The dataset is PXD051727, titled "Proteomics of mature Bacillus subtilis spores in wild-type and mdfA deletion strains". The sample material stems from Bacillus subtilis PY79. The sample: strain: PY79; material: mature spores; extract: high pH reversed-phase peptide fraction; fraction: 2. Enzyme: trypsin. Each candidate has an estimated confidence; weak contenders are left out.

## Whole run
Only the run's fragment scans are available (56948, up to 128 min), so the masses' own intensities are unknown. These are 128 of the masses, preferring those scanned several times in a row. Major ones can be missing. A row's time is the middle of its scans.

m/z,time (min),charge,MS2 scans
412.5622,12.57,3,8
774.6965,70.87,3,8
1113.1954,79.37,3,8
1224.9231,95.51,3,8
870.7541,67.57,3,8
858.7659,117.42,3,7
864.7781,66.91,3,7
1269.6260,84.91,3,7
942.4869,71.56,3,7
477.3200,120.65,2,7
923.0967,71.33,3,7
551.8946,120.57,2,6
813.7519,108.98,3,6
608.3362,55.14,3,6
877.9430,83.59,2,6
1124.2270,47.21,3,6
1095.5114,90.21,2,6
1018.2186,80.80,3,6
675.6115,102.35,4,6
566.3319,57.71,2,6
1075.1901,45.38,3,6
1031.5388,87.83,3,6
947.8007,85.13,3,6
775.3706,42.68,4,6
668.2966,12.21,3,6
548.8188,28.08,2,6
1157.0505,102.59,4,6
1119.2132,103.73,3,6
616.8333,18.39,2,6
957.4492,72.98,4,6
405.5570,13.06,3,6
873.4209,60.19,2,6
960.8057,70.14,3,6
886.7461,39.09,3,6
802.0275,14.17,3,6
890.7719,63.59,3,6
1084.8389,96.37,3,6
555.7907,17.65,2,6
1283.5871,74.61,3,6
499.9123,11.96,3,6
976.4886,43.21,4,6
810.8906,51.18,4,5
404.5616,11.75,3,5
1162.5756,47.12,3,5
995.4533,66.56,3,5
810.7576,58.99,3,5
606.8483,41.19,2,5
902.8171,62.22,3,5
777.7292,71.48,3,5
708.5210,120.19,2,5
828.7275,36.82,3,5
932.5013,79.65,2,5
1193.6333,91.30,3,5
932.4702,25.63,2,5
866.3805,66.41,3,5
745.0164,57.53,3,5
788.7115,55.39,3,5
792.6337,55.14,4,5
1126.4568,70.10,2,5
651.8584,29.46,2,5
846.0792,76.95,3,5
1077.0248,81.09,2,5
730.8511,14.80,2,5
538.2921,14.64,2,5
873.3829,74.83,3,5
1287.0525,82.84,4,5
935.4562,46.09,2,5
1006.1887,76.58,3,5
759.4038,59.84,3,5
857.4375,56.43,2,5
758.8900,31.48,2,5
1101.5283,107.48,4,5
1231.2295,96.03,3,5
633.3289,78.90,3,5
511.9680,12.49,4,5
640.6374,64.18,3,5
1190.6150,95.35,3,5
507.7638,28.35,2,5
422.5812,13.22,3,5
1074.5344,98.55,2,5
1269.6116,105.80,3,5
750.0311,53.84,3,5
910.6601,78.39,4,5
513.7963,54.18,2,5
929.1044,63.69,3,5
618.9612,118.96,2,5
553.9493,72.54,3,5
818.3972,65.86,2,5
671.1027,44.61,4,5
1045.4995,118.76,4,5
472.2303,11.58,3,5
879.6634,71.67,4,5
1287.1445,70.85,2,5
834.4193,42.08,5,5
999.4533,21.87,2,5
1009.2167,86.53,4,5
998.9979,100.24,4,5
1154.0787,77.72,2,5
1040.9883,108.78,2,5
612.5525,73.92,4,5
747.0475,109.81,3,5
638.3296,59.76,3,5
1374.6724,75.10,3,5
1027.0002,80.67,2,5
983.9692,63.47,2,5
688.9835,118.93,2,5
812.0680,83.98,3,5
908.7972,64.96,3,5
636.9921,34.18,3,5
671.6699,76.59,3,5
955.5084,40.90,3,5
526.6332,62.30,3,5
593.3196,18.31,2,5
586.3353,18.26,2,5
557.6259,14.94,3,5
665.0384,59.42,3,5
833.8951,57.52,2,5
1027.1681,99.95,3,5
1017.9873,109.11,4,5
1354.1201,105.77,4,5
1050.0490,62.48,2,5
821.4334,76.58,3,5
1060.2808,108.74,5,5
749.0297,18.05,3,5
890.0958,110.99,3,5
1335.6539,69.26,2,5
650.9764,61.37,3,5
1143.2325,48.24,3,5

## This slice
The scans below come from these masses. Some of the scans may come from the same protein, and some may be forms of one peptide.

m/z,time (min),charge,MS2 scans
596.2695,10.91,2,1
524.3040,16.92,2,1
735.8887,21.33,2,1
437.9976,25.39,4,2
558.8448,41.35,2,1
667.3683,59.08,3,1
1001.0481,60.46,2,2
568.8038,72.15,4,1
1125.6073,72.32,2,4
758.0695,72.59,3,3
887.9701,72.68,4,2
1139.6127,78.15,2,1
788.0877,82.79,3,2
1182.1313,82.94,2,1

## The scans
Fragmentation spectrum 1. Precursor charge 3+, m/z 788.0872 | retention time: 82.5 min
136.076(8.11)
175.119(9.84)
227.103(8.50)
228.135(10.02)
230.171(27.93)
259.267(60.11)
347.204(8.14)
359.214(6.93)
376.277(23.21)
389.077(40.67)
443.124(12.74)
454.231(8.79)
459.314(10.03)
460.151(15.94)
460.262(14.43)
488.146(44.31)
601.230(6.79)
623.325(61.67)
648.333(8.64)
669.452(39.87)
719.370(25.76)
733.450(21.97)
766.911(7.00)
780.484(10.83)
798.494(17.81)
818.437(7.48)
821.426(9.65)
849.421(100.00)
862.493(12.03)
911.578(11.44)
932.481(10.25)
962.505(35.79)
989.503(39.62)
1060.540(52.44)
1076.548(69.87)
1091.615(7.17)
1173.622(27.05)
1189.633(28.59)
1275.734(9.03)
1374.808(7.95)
Possible sequences:
1. (tmt)-ETYPELNIIAGNVATAEATR	99%
Identified fragments:
136.076(8.11) [immonium Y]
175.119(9.84) [y1]
227.103(8.50) [PE internal]
228.135(10.02) [LN internal]
230.171(27.93) [tag ion]
259.267(60.11) [n/a]
347.204(8.14) [y3]
359.214(6.93) [b1]
376.277(23.21) [n/a]
389.077(40.67) [n/a]
443.124(12.74) [n/a]
454.231(8.79) [PELN internal]
459.314(10.03) [n/a]
460.151(15.94) [n/a]
460.262(14.43) [b2]
488.146(44.31) [n/a]
601.230(6.79) [n/a]
623.325(61.67) [b3]
648.333(8.64) [y6]
669.452(39.87) [n/a]
719.370(25.76) [y7]
733.450(21.97) [n/a]
766.911(7.00) [n/a]
780.484(10.83) [n/a]
798.494(17.81) [n/a]
818.437(7.48) [y8]
821.426(9.65) [a5]
849.421(100.00) [b5]
862.493(12.03) [n/a]
911.578(11.44) [n/a]
932.481(10.25) [y9]
962.505(35.79) [b6]
989.503(39.62) [y10]
1060.540(52.44) [y11]
1076.548(69.87) [b7]
1091.615(7.17) [n/a]
1173.622(27.05) [y12]
1189.633(28.59) [b8]
1275.734(9.03) [n/a]
1374.808(7.95) [n/a]

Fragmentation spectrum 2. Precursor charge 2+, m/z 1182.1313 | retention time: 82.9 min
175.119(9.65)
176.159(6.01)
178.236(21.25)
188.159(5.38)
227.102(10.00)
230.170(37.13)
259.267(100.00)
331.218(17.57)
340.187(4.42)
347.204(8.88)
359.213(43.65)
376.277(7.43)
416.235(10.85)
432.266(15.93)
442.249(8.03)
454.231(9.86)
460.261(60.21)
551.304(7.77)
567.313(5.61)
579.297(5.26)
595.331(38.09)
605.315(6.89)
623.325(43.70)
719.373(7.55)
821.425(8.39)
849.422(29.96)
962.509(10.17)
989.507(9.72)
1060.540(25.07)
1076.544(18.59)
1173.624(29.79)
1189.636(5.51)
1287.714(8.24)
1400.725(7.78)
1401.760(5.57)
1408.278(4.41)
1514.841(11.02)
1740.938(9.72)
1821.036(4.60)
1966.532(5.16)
Possible sequences:
1. (tmt)-ETYPELNIIAGNVATAEATR at M+1	99%
Identified fragments:
175.119(9.65) [y1]
176.159(6.01) [n/a]
178.236(21.25) [n/a]
188.159(5.38) [n/a]
227.102(10.00) [PE internal]
230.170(37.13) [tag ion]
259.267(100.00) [n/a]
331.218(17.57) [a1]
340.187(4.42) [PEL internal]
347.204(8.88) [y3]
359.213(43.65) [b1]
376.277(7.43) [n/a]
416.235(10.85) [n/a]
432.266(15.93) [a2]
442.249(8.03) [b2-H2O]
454.231(9.86) [PELN internal]
460.261(60.21) [b2]
551.304(7.77) [n/a]
567.313(5.61) [PELNI internal]
579.297(5.26) [n/a]
595.331(38.09) [a3]
605.315(6.89) [b3-H2O]
623.325(43.70) [b3]
719.373(7.55) [y7]
821.425(8.39) [a5]
849.422(29.96) [b5]
962.509(10.17) [b6]
989.507(9.72) [y10]
1060.540(25.07) [y11]
1076.544(18.59) [b7]
1173.624(29.79) [y12]
1189.636(5.51) [b8]
1287.714(8.24) [n/a]
1400.725(7.78) [n/a]
1401.760(5.57) [n/a]
1408.278(4.41) [n/a]
1514.841(11.02) [n/a]
1740.938(9.72) [n/a]
1821.036(4.60) [n/a]
1966.532(5.16) [n/a]

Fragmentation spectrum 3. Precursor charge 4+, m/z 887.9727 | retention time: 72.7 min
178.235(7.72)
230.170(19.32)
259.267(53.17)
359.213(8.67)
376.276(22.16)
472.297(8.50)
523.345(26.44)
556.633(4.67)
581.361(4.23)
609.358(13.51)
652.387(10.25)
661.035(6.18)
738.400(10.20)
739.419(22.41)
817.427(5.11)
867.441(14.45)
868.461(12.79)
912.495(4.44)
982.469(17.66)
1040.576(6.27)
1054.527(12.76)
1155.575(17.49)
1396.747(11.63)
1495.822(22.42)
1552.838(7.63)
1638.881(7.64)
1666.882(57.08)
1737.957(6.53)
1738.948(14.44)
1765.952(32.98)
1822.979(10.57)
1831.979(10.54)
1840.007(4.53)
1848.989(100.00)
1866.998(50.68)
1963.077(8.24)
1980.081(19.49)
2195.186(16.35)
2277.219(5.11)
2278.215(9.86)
Possible sequences:
1. (tmt)-EIHEEN(deam)GK(tmt)VGNVTLVDTVTGEESEFK(tmt)	98%
Identified fragments:
178.235(7.72) [n/a]
230.170(19.32) [tag ion]
259.267(53.17) [n/a]
359.213(8.67) [b1]
376.276(22.16) [y1]
472.297(8.50) [b2]
523.345(26.44) [y2]
556.633(4.67) [n/a]
581.361(4.23) [a3]
609.358(13.51) [b3]
652.387(10.25) [y3]
661.035(6.18) [n/a]
738.400(10.20) [b4]
739.419(22.41) [y4]
817.427(5.11) [n/a]
867.441(14.45) [b5]
868.461(12.79) [y5]
912.495(4.44) [n/a]
982.469(17.66) [b6]
1040.576(6.27) [n/a]
1054.527(12.76) [y7]
1155.575(17.49) [y8]
1396.747(11.63) [b8]
1495.822(22.42) [b9]
1552.838(7.63) [b10]
1638.881(7.64) [a11]
1666.882(57.08) [b11]
1737.957(6.53) [a12]
1738.948(14.44) [n/a]
1765.952(32.98) [b12]
1822.979(10.57) [n/a]
1831.979(10.54) [n/a]
1840.007(4.53) [n/a]
1848.989(100.00) [b13-H2O]
1866.998(50.68) [b13]
1963.077(8.24) [n/a]
1980.081(19.49) [b14]
2195.186(16.35) [n/a]
2277.219(5.11) [b17-H2O]
2278.215(9.86) [b17-NH3]

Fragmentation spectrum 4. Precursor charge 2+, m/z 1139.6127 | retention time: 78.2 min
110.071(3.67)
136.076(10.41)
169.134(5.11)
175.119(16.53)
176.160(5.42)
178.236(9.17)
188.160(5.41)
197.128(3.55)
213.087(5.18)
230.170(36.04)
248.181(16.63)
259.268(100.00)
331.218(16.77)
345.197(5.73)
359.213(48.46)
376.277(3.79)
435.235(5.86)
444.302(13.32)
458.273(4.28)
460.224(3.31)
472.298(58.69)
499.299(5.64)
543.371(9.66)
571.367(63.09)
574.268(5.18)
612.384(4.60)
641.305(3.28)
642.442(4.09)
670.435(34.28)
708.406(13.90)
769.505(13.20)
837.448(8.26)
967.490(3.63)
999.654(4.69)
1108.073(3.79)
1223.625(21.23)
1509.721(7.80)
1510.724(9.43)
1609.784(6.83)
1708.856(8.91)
Possible sequences:
1. (tmt)-ELVVVGGGDSAVEEGVYLTR	90%
Identified fragments:
110.071(3.67) [n/a]
136.076(10.41) [immonium Y]
169.134(5.11) [n/a]
175.119(16.53) [y1]
176.160(5.42) [n/a]
178.236(9.17) [n/a]
188.160(5.41) [n/a]
197.128(3.55) [n/a]
213.087(5.18) [n/a]
230.170(36.04) [tag ion]
248.181(16.63) [n/a]
259.268(100.00) [n/a]
331.218(16.77) [a1]
345.197(5.73) [n/a]
359.213(48.46) [b1]
376.277(3.79) [n/a]
435.235(5.86) [n/a]
444.302(13.32) [a2]
458.273(4.28) [n/a]
460.224(3.31) [n/a]
472.298(58.69) [b2]
499.299(5.64) [n/a]
543.371(9.66) [a3]
571.367(63.09) [b3]
574.268(5.18) [n/a]
612.384(4.60) [n/a]
641.305(3.28) [n/a]
642.442(4.09) [a4]
670.435(34.28) [b4]
708.406(13.90) [y6]
769.505(13.20) [b5]
837.448(8.26) [y7]
967.490(3.63) [n/a]
999.654(4.69) [n/a]
1108.073(3.79) [n/a]
1223.625(21.23) [y11]
1509.721(7.80) [y15]
1510.724(9.43) [y15 isotope]
1609.784(6.83) [n/a]
1708.856(8.91) [n/a]

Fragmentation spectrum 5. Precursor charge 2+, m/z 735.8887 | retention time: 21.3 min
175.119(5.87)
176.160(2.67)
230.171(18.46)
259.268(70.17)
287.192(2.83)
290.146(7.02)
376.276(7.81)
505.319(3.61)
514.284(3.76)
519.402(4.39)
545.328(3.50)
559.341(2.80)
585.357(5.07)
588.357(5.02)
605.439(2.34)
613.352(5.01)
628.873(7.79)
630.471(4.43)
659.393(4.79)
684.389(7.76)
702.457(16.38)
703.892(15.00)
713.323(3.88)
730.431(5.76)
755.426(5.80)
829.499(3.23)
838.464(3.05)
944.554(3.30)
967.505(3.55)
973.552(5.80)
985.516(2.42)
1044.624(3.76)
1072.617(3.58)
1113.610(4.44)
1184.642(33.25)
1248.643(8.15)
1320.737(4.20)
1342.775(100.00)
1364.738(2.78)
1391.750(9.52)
Possible sequences:
1. (tmt)-GM(ox)GSVAAM(ox)EK(tmt)	90%
Identified fragments:
175.119(5.87) [n/a]
176.160(2.67) [n/a]
230.171(18.46) [tag ion]
259.268(70.17) [n/a]
287.192(2.83) [b1]
290.146(7.02) [n/a]
376.276(7.81) [y1]
505.319(3.61) [y2]
514.284(3.76) [b4-CH4SO]
519.402(4.39) [n/a]
545.328(3.50) [n/a]
559.341(2.80) [n/a]
585.357(5.07) [n/a]
588.357(5.02) [y3-CH4SO]
605.439(2.34) [n/a]
613.352(5.01) [b5-CH4SO]
628.873(7.79) [n/a]
630.471(4.43) [n/a]
659.393(4.79) [y4-CH4SO]
684.389(7.76) [b6-CH4SO]
702.457(16.38) [n/a]
703.892(15.00) [prec-CH4SO(2+)]
713.323(3.88) [n/a]
730.431(5.76) [y5-CH4SO]
755.426(5.80) [b7-CH4SO]
829.499(3.23) [y6-CH4SO]
838.464(3.05) [n/a]
944.554(3.30) [n/a]
967.505(3.55) [n/a]
973.552(5.80) [y8-CH4SO]
985.516(2.42) [n/a]
1044.624(3.76) [n/a]
1072.617(3.58) [n/a]
1113.610(4.44) [n/a]
1184.642(33.25) [n/a]
1248.643(8.15) [n/a]
1320.737(4.20) [n/a]
1342.775(100.00) [n/a]
1364.738(2.78) [n/a]
1391.750(9.52) [n/a]

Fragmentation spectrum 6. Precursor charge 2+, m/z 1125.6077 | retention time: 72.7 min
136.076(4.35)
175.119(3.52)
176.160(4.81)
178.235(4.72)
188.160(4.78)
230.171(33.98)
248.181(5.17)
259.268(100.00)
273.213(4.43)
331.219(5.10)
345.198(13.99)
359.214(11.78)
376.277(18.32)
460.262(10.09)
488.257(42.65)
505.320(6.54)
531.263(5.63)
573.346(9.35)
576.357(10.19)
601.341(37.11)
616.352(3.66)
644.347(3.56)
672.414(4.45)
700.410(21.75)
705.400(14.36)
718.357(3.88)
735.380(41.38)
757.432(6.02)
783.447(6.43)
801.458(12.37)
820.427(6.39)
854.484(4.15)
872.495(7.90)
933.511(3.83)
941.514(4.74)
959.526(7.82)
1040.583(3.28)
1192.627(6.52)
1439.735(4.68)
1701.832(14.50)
Possible sequences:
1. (tmt)-EELVTASVGTTLDEAEK(tmt)	99%
Identified fragments:
136.076(4.35) [n/a]
175.119(3.52) [n/a]
176.160(4.81) [n/a]
178.235(4.72) [n/a]
188.160(4.78) [n/a]
230.171(33.98) [tag ion]
248.181(5.17) [n/a]
259.268(100.00) [n/a]
273.213(4.43) [n/a]
331.219(5.10) [a1]
345.198(13.99) [n/a]
359.214(11.78) [b1]
376.277(18.32) [y1]
460.262(10.09) [a2]
488.257(42.65) [b2]
505.320(6.54) [y2]
531.263(5.63) [n/a]
573.346(9.35) [a3]
576.357(10.19) [y3]
601.341(37.11) [b3]
616.352(3.66) [n/a]
644.347(3.56) [n/a]
672.414(4.45) [a4]
700.410(21.75) [b4]
705.400(14.36) [y4]
718.357(3.88) [n/a]
735.380(41.38) [n/a]
757.432(6.02) [n/a]
783.447(6.43) [b5-H2O]
801.458(12.37) [b5]
820.427(6.39) [y5]
854.484(4.15) [b6-H2O]
872.495(7.90) [b6]
933.511(3.83) [y6]
941.514(4.74) [b7-H2O]
959.526(7.82) [b7]
1040.583(3.28) [b8-H2O]
1192.627(6.52) [y9]
1439.735(4.68) [n/a]
1701.832(14.50) [n/a]

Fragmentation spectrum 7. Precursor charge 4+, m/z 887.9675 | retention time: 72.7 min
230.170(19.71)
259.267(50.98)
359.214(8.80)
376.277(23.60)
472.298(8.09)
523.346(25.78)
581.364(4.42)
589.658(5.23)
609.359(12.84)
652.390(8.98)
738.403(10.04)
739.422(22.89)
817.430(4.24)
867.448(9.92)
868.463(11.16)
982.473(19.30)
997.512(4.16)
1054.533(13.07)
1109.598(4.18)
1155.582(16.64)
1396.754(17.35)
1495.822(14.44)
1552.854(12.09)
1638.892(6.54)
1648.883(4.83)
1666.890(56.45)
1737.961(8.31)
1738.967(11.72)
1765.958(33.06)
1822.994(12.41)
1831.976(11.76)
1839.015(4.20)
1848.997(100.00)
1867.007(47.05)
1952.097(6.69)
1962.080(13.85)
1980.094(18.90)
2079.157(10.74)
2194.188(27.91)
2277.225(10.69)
Same precursor as scan 3 and at about the same time. Recurring here: that scan's b14, y1, y2, y3, y4, y5, y7 and y8.
Possible sequences:
1. (tmt)-EIHEEN(deam)GK(tmt)VGNVTLVDTVTGEESEFK(tmt)	99%
Identified fragments:
230.170(19.71) [tag ion]
259.267(50.98) [n/a]
359.214(8.80) [b1]
376.277(23.60) [y1]
472.298(8.09) [b2]
523.346(25.78) [y2]
581.364(4.42) [a3]
589.658(5.23) [n/a]
609.359(12.84) [b3]
652.390(8.98) [y3]
738.403(10.04) [b4]
739.422(22.89) [y4]
817.430(4.24) [n/a]
867.448(9.92) [b5]
868.463(11.16) [y5]
982.473(19.30) [b6]
997.512(4.16) [y6]
1054.533(13.07) [y7]
1109.598(4.18) [n/a]
1155.582(16.64) [y8]
1396.754(17.35) [b8]
1495.822(14.44) [b9]
1552.854(12.09) [b10]
1638.892(6.54) [a11]
1648.883(4.83) [b11-H2O]
1666.890(56.45) [b11]
1737.961(8.31) [a12]
1738.967(11.72) [a12 isotope]
1765.958(33.06) [b12]
1822.994(12.41) [n/a]
1831.976(11.76) [n/a]
1839.015(4.20) [a13]
1848.997(100.00) [b13-H2O]
1867.007(47.05) [b13]
1952.097(6.69) [a14]
1962.080(13.85) [b14-H2O]
1980.094(18.90) [b14]
2079.157(10.74) [b15]
2194.188(27.91) [b16]
2277.225(10.69) [b17-H2O]

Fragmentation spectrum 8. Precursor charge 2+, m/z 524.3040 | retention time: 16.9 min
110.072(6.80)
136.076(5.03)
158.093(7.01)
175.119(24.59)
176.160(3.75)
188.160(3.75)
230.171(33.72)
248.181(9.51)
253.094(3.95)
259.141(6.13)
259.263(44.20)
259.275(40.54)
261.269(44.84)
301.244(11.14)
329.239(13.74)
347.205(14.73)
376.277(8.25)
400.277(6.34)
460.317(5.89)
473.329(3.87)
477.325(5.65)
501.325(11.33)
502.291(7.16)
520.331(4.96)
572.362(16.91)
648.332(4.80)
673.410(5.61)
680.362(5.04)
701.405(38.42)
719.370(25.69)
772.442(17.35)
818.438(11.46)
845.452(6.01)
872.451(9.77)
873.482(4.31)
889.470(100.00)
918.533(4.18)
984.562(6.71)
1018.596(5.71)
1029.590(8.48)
Relative to scan 1, the neutral mass is about 1314.65 Da lighter. Shared peaks include scan 1's y1, y3, y6 and y7.
Possible sequences:
1. (tmt)-VATAEATR	99%
Identified fragments:
110.072(6.80) [n/a]
136.076(5.03) [n/a]
158.093(7.01) [y1-NH3]
175.119(24.59) [y1]
176.160(3.75) [n/a]
188.160(3.75) [n/a]
230.171(33.72) [tag ion]
248.181(9.51) [n/a]
253.094(3.95) [n/a]
259.141(6.13) [y2-NH3]
259.263(44.20) [n/a]
259.275(40.54) [n/a]
261.269(44.84) [n/a]
301.244(11.14) [a1]
329.239(13.74) [b1]
347.205(14.73) [y3]
376.277(8.25) [n/a]
400.277(6.34) [b2]
460.317(5.89) [n/a]
473.329(3.87) [a3]
477.325(5.65) [n/a]
501.325(11.33) [b3]
502.291(7.16) [n/a]
520.331(4.96) [n/a]
572.362(16.91) [b4]
648.332(4.80) [y6]
673.410(5.61) [a5]
680.362(5.04) [n/a]
701.405(38.42) [b5]
719.370(25.69) [y7]
772.442(17.35) [b6]
818.438(11.46) [n/a]
845.452(6.01) [n/a]
872.451(9.77) [n/a]
873.482(4.31) [b7]
889.470(100.00) [n/a]
918.533(4.18) [n/a]
984.562(6.71) [n/a]
1018.596(5.71) [n/a]
1029.590(8.48) [n/a]

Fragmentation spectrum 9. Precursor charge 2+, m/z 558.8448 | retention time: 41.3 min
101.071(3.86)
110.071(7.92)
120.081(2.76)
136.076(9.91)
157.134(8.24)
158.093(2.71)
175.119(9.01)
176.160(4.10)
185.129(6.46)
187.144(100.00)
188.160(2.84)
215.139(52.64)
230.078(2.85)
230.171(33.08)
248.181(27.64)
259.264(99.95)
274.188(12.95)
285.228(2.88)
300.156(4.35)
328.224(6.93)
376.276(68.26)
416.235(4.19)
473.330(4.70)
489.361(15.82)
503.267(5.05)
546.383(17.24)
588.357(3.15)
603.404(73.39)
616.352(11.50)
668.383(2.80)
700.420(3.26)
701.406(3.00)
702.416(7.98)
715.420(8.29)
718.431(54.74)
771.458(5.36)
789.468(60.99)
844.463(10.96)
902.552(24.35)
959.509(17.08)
Possible sequences:
1. TIIADGGIK(tmt)	99%
Identified fragments:
101.071(3.86) [n/a]
110.071(7.92) [n/a]
120.081(2.76) [n/a]
136.076(9.91) [n/a]
157.134(8.24) [IA-CO internal]
158.093(2.71) [n/a]
175.119(9.01) [n/a]
176.160(4.10) [n/a]
185.129(6.46) [IA internal]
187.144(100.00) [a2]
188.160(2.84) [n/a]
215.139(52.64) [b2]
230.078(2.85) [DGG internal]
230.171(33.08) [tag ion]
248.181(27.64) [n/a]
259.264(99.95) [n/a]
274.188(12.95) [n/a]
285.228(2.88) [n/a]
300.156(4.35) [IAD internal]
328.224(6.93) [b3]
376.276(68.26) [y1]
416.235(4.19) [n/a]
473.330(4.70) [n/a]
489.361(15.82) [y2]
503.267(5.05) [n/a]
546.383(17.24) [y3]
588.357(3.15) [n/a]
603.404(73.39) [y4]
616.352(11.50) [n/a]
668.383(2.80) [n/a]
700.420(3.26) [y5-H2O]
701.406(3.00) [y5-NH3]
702.416(7.98) [n/a]
715.420(8.29) [n/a]
718.431(54.74) [y5]
771.458(5.36) [y6-H2O]
789.468(60.99) [y6]
844.463(10.96) [n/a]
902.552(24.35) [y7]
959.509(17.08) [n/a]

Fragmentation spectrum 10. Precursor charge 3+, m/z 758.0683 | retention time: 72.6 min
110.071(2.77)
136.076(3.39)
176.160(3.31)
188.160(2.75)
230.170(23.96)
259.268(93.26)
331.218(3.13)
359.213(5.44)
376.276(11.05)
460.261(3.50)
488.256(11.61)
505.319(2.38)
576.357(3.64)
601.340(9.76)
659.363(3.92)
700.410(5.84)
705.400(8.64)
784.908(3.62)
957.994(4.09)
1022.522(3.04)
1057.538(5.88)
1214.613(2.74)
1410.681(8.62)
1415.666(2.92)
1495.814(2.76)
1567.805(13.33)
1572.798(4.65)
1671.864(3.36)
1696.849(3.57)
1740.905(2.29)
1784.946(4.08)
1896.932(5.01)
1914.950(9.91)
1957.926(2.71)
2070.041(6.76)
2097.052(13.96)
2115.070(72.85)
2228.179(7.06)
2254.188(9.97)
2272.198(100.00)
Against scan 6, the neutral mass is about 21.98 Da heavier. The peaks in common include that scan's b1, b2, b3, b4, y1, y2, y3 and y4. Moved by the same mass: scan 6's y9 to 1214.613.
Possible sequences:
1. (tmt)-EELVTASVGTTLDEAEK(tmt) and a sodium ion in place of a proton (+21.982 Da), position not fixed by the fragments	90%
Identified fragments:
110.071(2.77) [n/a]
136.076(3.39) [n/a]
176.160(3.31) [n/a]
188.160(2.75) [n/a]
230.170(23.96) [tag ion]
259.268(93.26) [n/a]
331.218(3.13) [a1]
359.213(5.44) [b1]
376.276(11.05) [y1]
460.261(3.50) [a2]
488.256(11.61) [b2]
505.319(2.38) [y2]
576.357(3.64) [y3]
601.340(9.76) [b3]
659.363(3.92) [n/a]
700.410(5.84) [b4]
705.400(8.64) [y4]
784.908(3.62) [n/a]
957.994(4.09) [n/a]
1022.522(3.04) [n/a]
1057.538(5.88) [n/a]
1214.613(2.74) [y9]
1410.681(8.62) [n/a]
1415.666(2.92) [n/a]
1495.814(2.76) [n/a]
1567.805(13.33) [b13]
1572.798(4.65) [y13]
1671.864(3.36) [y14]
1696.849(3.57) [b14]
1740.905(2.29) [n/a]
1784.946(4.08) [y15]
1896.932(5.01) [b16]
1914.950(9.91) [n/a]
1957.926(2.71) [n/a]
2070.041(6.76) [n/a]
2097.052(13.96) [n/a]
2115.070(72.85) [n/a]
2228.179(7.06) [n/a]
2254.188(9.97) [n/a]
2272.198(100.00) [prec]

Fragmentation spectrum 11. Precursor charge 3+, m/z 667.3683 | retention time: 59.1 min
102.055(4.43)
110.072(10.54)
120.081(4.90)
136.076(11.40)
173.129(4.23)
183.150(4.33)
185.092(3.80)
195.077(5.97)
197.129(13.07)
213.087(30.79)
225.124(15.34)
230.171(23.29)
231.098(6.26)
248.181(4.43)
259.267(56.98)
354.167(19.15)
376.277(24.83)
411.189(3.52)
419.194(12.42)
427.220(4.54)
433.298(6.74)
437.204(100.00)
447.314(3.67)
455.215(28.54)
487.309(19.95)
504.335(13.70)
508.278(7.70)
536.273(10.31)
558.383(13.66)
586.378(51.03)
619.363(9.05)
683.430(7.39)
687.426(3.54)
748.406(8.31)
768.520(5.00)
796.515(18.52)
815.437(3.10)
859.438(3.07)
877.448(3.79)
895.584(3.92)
Possible sequences:
1. (tmt)-ISGVPIVNNEEDQK(tmt)	90%
Identified fragments:
102.055(4.43) [immonium E]
110.072(10.54) [n/a]
120.081(4.90) [n/a]
136.076(11.40) [n/a]
173.129(4.23) [n/a]
183.150(4.33) [n/a]
185.092(3.80) [n/a]
195.077(5.97) [n/a]
197.129(13.07) [n/a]
213.087(30.79) [n/a]
225.124(15.34) [n/a]
230.171(23.29) [tag ion]
231.098(6.26) [n/a]
248.181(4.43) [n/a]
259.267(56.98) [n/a]
354.167(19.15) [n/a]
376.277(24.83) [y1]
411.189(3.52) [n/a]
419.194(12.42) [n/a]
427.220(4.54) [n/a]
433.298(6.74) [n/a]
437.204(100.00) [n/a]
447.314(3.67) [n/a]
455.215(28.54) [n/a]
487.309(19.95) [b3]
504.335(13.70) [y2]
508.278(7.70) [n/a]
536.273(10.31) [n/a]
558.383(13.66) [a4]
586.378(51.03) [b4]
619.363(9.05) [y3]
683.430(7.39) [b5]
687.426(3.54) [n/a]
748.406(8.31) [y4]
768.520(5.00) [a6]
796.515(18.52) [b6]
815.437(3.10) [n/a]
859.438(3.07) [y5-H2O]
877.448(3.79) [y5]
895.584(3.92) [b7]

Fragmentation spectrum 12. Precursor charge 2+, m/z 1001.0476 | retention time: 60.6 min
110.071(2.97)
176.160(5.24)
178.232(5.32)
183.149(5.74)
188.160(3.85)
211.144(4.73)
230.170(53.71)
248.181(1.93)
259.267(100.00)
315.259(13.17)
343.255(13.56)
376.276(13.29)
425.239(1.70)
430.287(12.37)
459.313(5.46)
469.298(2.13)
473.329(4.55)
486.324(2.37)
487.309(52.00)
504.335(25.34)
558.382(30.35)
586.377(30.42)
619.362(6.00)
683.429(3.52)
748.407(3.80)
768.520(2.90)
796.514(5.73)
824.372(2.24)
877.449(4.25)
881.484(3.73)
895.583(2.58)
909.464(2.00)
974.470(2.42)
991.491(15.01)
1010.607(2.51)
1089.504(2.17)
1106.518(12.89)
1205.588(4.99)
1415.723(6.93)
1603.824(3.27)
Against scan 11, this peptide measures about 1.00 Da heavier. Shared peaks include that scan's b5, b6, b7, y1, y2, y3, y4 and y5.
Possible sequences:
1. (tmt)-ISGVPIVN(deam)NEEDQK(tmt)	99%
Identified fragments:
110.071(2.97) [n/a]
176.160(5.24) [n/a]
178.232(5.32) [n/a]
183.149(5.74) [PI-CO internal]
188.160(3.85) [n/a]
211.144(4.73) [PI internal]
230.170(53.71) [tag ion]
248.181(1.93) [n/a]
259.267(100.00) [n/a]
315.259(13.17) [a1]
343.255(13.56) [b1]
376.276(13.29) [y1]
425.239(1.70) [PIVN(deam) internal]
430.287(12.37) [b2]
459.313(5.46) [a3]
469.298(2.13) [b3-H2O]
473.329(4.55) [n/a]
486.324(2.37) [y2-H2O]
487.309(52.00) [b3]
504.335(25.34) [y2]
558.382(30.35) [a4]
586.377(30.42) [b4]
619.362(6.00) [y3]
683.429(3.52) [b5]
748.407(3.80) [y4]
768.520(2.90) [a6]
796.514(5.73) [b6]
824.372(2.24) [n/a]
877.449(4.25) [y5]
881.484(3.73) [n/a]
895.583(2.58) [b7]
909.464(2.00) [n/a]
974.470(2.42) [y6-NH3]
991.491(15.01) [y6]
1010.607(2.51) [b8]
1089.504(2.17) [n/a]
1106.518(12.89) [y7]
1205.588(4.99) [y8]
1415.723(6.93) [y10]
1603.824(3.27) [n/a]

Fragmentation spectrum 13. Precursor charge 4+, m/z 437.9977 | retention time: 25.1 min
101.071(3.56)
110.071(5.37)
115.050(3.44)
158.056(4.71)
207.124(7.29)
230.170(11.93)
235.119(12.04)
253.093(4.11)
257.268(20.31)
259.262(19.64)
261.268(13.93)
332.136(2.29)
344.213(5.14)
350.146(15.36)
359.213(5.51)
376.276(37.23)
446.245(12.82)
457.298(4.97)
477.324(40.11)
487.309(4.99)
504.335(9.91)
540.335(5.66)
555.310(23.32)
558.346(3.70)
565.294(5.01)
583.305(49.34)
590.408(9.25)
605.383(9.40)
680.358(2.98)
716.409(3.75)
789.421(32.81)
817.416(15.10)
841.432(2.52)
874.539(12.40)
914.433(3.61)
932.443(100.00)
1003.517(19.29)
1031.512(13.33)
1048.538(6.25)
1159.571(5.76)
Possible sequences:
1. (tmt)-ESHPHDVQITK(tmt)	99%
Identified fragments:
101.071(3.56) [immonium Q]
110.071(5.37) [immonium H]
115.050(3.44) [n/a]
158.056(4.71) [n/a]
207.124(7.29) [HP-CO internal]
230.170(11.93) [tag ion]
235.119(12.04) [HP internal]
253.093(4.11) [HD internal]
257.268(20.31) [n/a]
259.262(19.64) [n/a]
261.268(13.93) [n/a]
332.136(2.29) [n/a]
344.213(5.14) [n/a]
350.146(15.36) [PHD internal]
359.213(5.51) [b1]
376.276(37.23) [y1]
446.245(12.82) [b2]
457.298(4.97) [n/a]
477.324(40.11) [y2]
487.309(4.99) [n/a]
504.335(9.91) [n/a]
540.335(5.66) [n/a]
555.310(23.32) [a3]
558.346(3.70) [n/a]
565.294(5.01) [b3-H2O]
583.305(49.34) [b3]
590.408(9.25) [y3]
605.383(9.40) [n/a]
680.358(2.98) [b4]
716.409(3.75) [n/a]
789.421(32.81) [a5]
817.416(15.10) [b5]
841.432(2.52) [n/a]
874.539(12.40) [n/a]
914.433(3.61) [b6-H2O]
932.443(100.00) [b6]
1003.517(19.29) [a7]
1031.512(13.33) [b7]
1048.538(6.25) [n/a]
1159.571(5.76) [b8]

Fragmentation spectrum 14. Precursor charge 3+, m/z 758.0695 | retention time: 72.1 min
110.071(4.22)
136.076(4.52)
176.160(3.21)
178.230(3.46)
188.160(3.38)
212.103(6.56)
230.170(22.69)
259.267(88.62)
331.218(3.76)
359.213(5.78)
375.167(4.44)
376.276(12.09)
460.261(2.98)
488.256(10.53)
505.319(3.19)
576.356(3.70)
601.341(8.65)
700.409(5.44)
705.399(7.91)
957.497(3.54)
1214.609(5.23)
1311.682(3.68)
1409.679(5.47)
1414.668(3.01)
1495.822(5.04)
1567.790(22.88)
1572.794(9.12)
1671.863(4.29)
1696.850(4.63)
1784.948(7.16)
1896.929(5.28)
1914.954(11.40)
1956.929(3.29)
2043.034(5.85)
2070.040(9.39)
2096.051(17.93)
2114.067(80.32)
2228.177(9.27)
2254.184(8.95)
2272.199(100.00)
Same precursor as scan 10. Shared peaks include that scan's y1, y2, y3, y4, y9, y13, y14 and y15.
Possible sequences:
1. (tmt)-EELVTASVGTTLDEAEK(tmt) with a sodium ion in place of a proton (+21.982 Da); the site is not settled	90%
Identified fragments:
110.071(4.22) [n/a]
136.076(4.52) [n/a]
176.160(3.21) [n/a]
178.230(3.46) [n/a]
188.160(3.38) [n/a]
212.103(6.56) [n/a]
230.170(22.69) [tag ion]
259.267(88.62) [n/a]
331.218(3.76) [a1]
359.213(5.78) [b1]
375.167(4.44) [n/a]
376.276(12.09) [y1]
460.261(2.98) [a2]
488.256(10.53) [b2]
505.319(3.19) [y2]
576.356(3.70) [y3]
601.341(8.65) [b3]
700.409(5.44) [b4]
705.399(7.91) [y4]
957.497(3.54) [y16(2+)]
1214.609(5.23) [y9]
1311.682(3.68) [n/a]
1409.679(5.47) [n/a]
1414.668(3.01) [n/a]
1495.822(5.04) [n/a]
1567.790(22.88) [n/a]
1572.794(9.12) [y13]
1671.863(4.29) [y14]
1696.850(4.63) [b14]
1784.948(7.16) [y15]
1896.929(5.28) [b16]
1914.954(11.40) [n/a]
1956.929(3.29) [n/a]
2043.034(5.85) [n/a]
2070.040(9.39) [n/a]
2096.051(17.93) [n/a]
2114.067(80.32) [n/a]
2228.177(9.27) [n/a]
2254.184(8.95) [n/a]
2272.199(100.00) [prec]

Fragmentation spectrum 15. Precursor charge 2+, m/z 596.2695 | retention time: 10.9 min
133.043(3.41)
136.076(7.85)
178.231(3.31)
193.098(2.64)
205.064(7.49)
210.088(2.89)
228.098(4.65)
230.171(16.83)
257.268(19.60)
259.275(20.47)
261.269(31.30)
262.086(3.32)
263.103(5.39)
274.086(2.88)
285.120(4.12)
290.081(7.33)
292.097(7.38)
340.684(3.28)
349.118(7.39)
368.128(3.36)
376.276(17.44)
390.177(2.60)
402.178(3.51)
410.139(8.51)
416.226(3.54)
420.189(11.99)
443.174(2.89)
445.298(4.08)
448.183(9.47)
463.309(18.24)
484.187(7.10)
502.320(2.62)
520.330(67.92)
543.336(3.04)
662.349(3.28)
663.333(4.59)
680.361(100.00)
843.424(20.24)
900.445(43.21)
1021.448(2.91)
Possible sequences:
1. SGM(ox)GYC(cam)GSK(tmt)	99%
Identified fragments:
133.043(3.41) [immonium C(cam)]
136.076(7.85) [immonium Y]
178.231(3.31) [n/a]
193.098(2.64) [n/a]
205.064(7.49) [GM(ox) internal]
210.088(2.89) [n/a]
228.098(4.65) [b3-CH4SO]
230.171(16.83) [tag ion]
257.268(19.60) [n/a]
259.275(20.47) [n/a]
261.269(31.30) [n/a]
262.086(3.32) [GM(ox)G internal]
263.103(5.39) [n/a]
274.086(2.88) [b3-H2O]
285.120(4.12) [b4-CH4SO]
290.081(7.33) [n/a]
292.097(7.38) [b3]
340.684(3.28) [y4(2+)]
349.118(7.39) [b4]
368.128(3.36) [M(ox)GY internal]
376.276(17.44) [y1]
390.177(2.60) [n/a]
402.178(3.51) [n/a]
410.139(8.51) [n/a]
416.226(3.54) [n/a]
420.189(11.99) [n/a]
443.174(2.89) [n/a]
445.298(4.08) [y2-H2O]
448.183(9.47) [b5-CH4SO]
463.309(18.24) [y2]
484.187(7.10) [n/a]
502.320(2.62) [y3-H2O]
520.330(67.92) [y3]
543.336(3.04) [n/a]
662.349(3.28) [y4-H2O]
663.333(4.59) [y4-NH3]
680.361(100.00) [y4]
843.424(20.24) [y5]
900.445(43.21) [y6]
1021.448(2.91) [n/a]

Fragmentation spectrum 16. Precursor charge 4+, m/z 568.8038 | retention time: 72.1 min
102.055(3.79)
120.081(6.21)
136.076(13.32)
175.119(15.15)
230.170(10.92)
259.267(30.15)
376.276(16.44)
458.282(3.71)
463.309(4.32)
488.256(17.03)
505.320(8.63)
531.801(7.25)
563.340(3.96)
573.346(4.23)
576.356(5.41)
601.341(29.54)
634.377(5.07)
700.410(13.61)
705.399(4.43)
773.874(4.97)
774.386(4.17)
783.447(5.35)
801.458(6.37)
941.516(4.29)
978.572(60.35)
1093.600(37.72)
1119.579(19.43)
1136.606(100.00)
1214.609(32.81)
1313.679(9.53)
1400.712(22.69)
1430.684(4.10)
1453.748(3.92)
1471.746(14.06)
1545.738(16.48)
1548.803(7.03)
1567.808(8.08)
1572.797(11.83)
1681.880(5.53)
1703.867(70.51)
Same neutral mass as scan 14, in a different charge state and at about the same time. The peaks in common include scan 14's b3, b4, y1, y2, y3, y4, y9 and y13.
Possible sequences:
1. (tmt)-EELVTASVGTTLDEAEK(tmt) plus a sodium ion in place of a proton (+21.982 Da), site not determined	90%
Identified fragments:
102.055(3.79) [immonium E]
120.081(6.21) [n/a]
136.076(13.32) [n/a]
175.119(15.15) [n/a]
230.170(10.92) [tag ion]
259.267(30.15) [n/a]
376.276(16.44) [y1]
458.282(3.71) [n/a]
463.309(4.32) [n/a]
488.256(17.03) [b2]
505.320(8.63) [y2]
531.801(7.25) [n/a]
563.340(3.96) [n/a]
573.346(4.23) [a3]
576.356(5.41) [y3]
601.341(29.54) [b3]
634.377(5.07) [n/a]
700.410(13.61) [b4]
705.399(4.43) [y4]
773.874(4.97) [n/a]
774.386(4.17) [n/a]
783.447(5.35) [b5-H2O]
801.458(6.37) [b5]
941.516(4.29) [b7-H2O]
978.572(60.35) [n/a]
1093.600(37.72) [n/a]
1119.579(19.43) [n/a]
1136.606(100.00) [prec(2+)]
1214.609(32.81) [y9]
1313.679(9.53) [y10]
1400.712(22.69) [y11]
1430.684(4.10) [n/a]
1453.748(3.92) [y12-H2O]
1471.746(14.06) [y12]
1545.738(16.48) [n/a]
1548.803(7.03) [n/a]
1567.808(8.08) [b13]
1572.797(11.83) [y13]
1681.880(5.53) [n/a]
1703.867(70.51) [n/a]

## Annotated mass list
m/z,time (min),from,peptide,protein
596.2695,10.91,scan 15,SGM(ox)GYC(cam)GSK(tmt),guaB
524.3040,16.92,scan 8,(tmt)-VATAEATR,guaB
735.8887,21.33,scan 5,(tmt)-GM(ox)GSVAAM(ox)EK(tmt),guaB
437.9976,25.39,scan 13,(tmt)-ESHPHDVQITK(tmt),guaB
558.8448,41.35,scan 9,TIIADGGIK(tmt),guaB
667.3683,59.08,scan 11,(tmt)-ISGVPIVNNEEDQK(tmt),guaB
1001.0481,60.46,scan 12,(tmt)-ISGVPIVN(deam)NEEDQK(tmt),guaB
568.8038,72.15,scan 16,(tmt)-EELVTASVGTTLDEAEK(tmt) with a sodium ion in place of a proton (+21.982 Da); the site is not settled,guaB
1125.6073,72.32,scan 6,(tmt)-EELVTASVGTTLDEAEK(tmt),guaB
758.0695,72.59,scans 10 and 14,(tmt)-EELVTASVGTTLDEAEK(tmt) with a sodium ion in place of a proton (+21.982 Da); the site is not settled,guaB
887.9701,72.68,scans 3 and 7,(tmt)-EIHEEN(deam)GK(tmt)VGNVTLVDTVTGEESEFK(tmt),trxB
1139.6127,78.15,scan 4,(tmt)-ELVVVGGGDSAVEEGVYLTR,trxB
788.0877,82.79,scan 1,(tmt)-ETYPELNIIAGNVATAEATR,guaB
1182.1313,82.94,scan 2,(tmt)-ETYPELNIIAGNVATAEATR at M+1,guaB

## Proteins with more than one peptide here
- Scans 1, 2, 5, 6, 8, 9, 10, 11, 12, 13, 14, 15 and 16: 8 peptides of Inosine-5'-monophosphate dehydrogenase (guaB, P21879). These scans cover residues 120-133, 160-176, 269-288, 337-345, 390-399, 441-449 and 470-480 of its 488 residues.
- Scans 3, 4 and 7: 2 peptides of Thioredoxin reductase (trxB, P80880). These scans cover residues 147-166 and 206-231 of its 316 residues.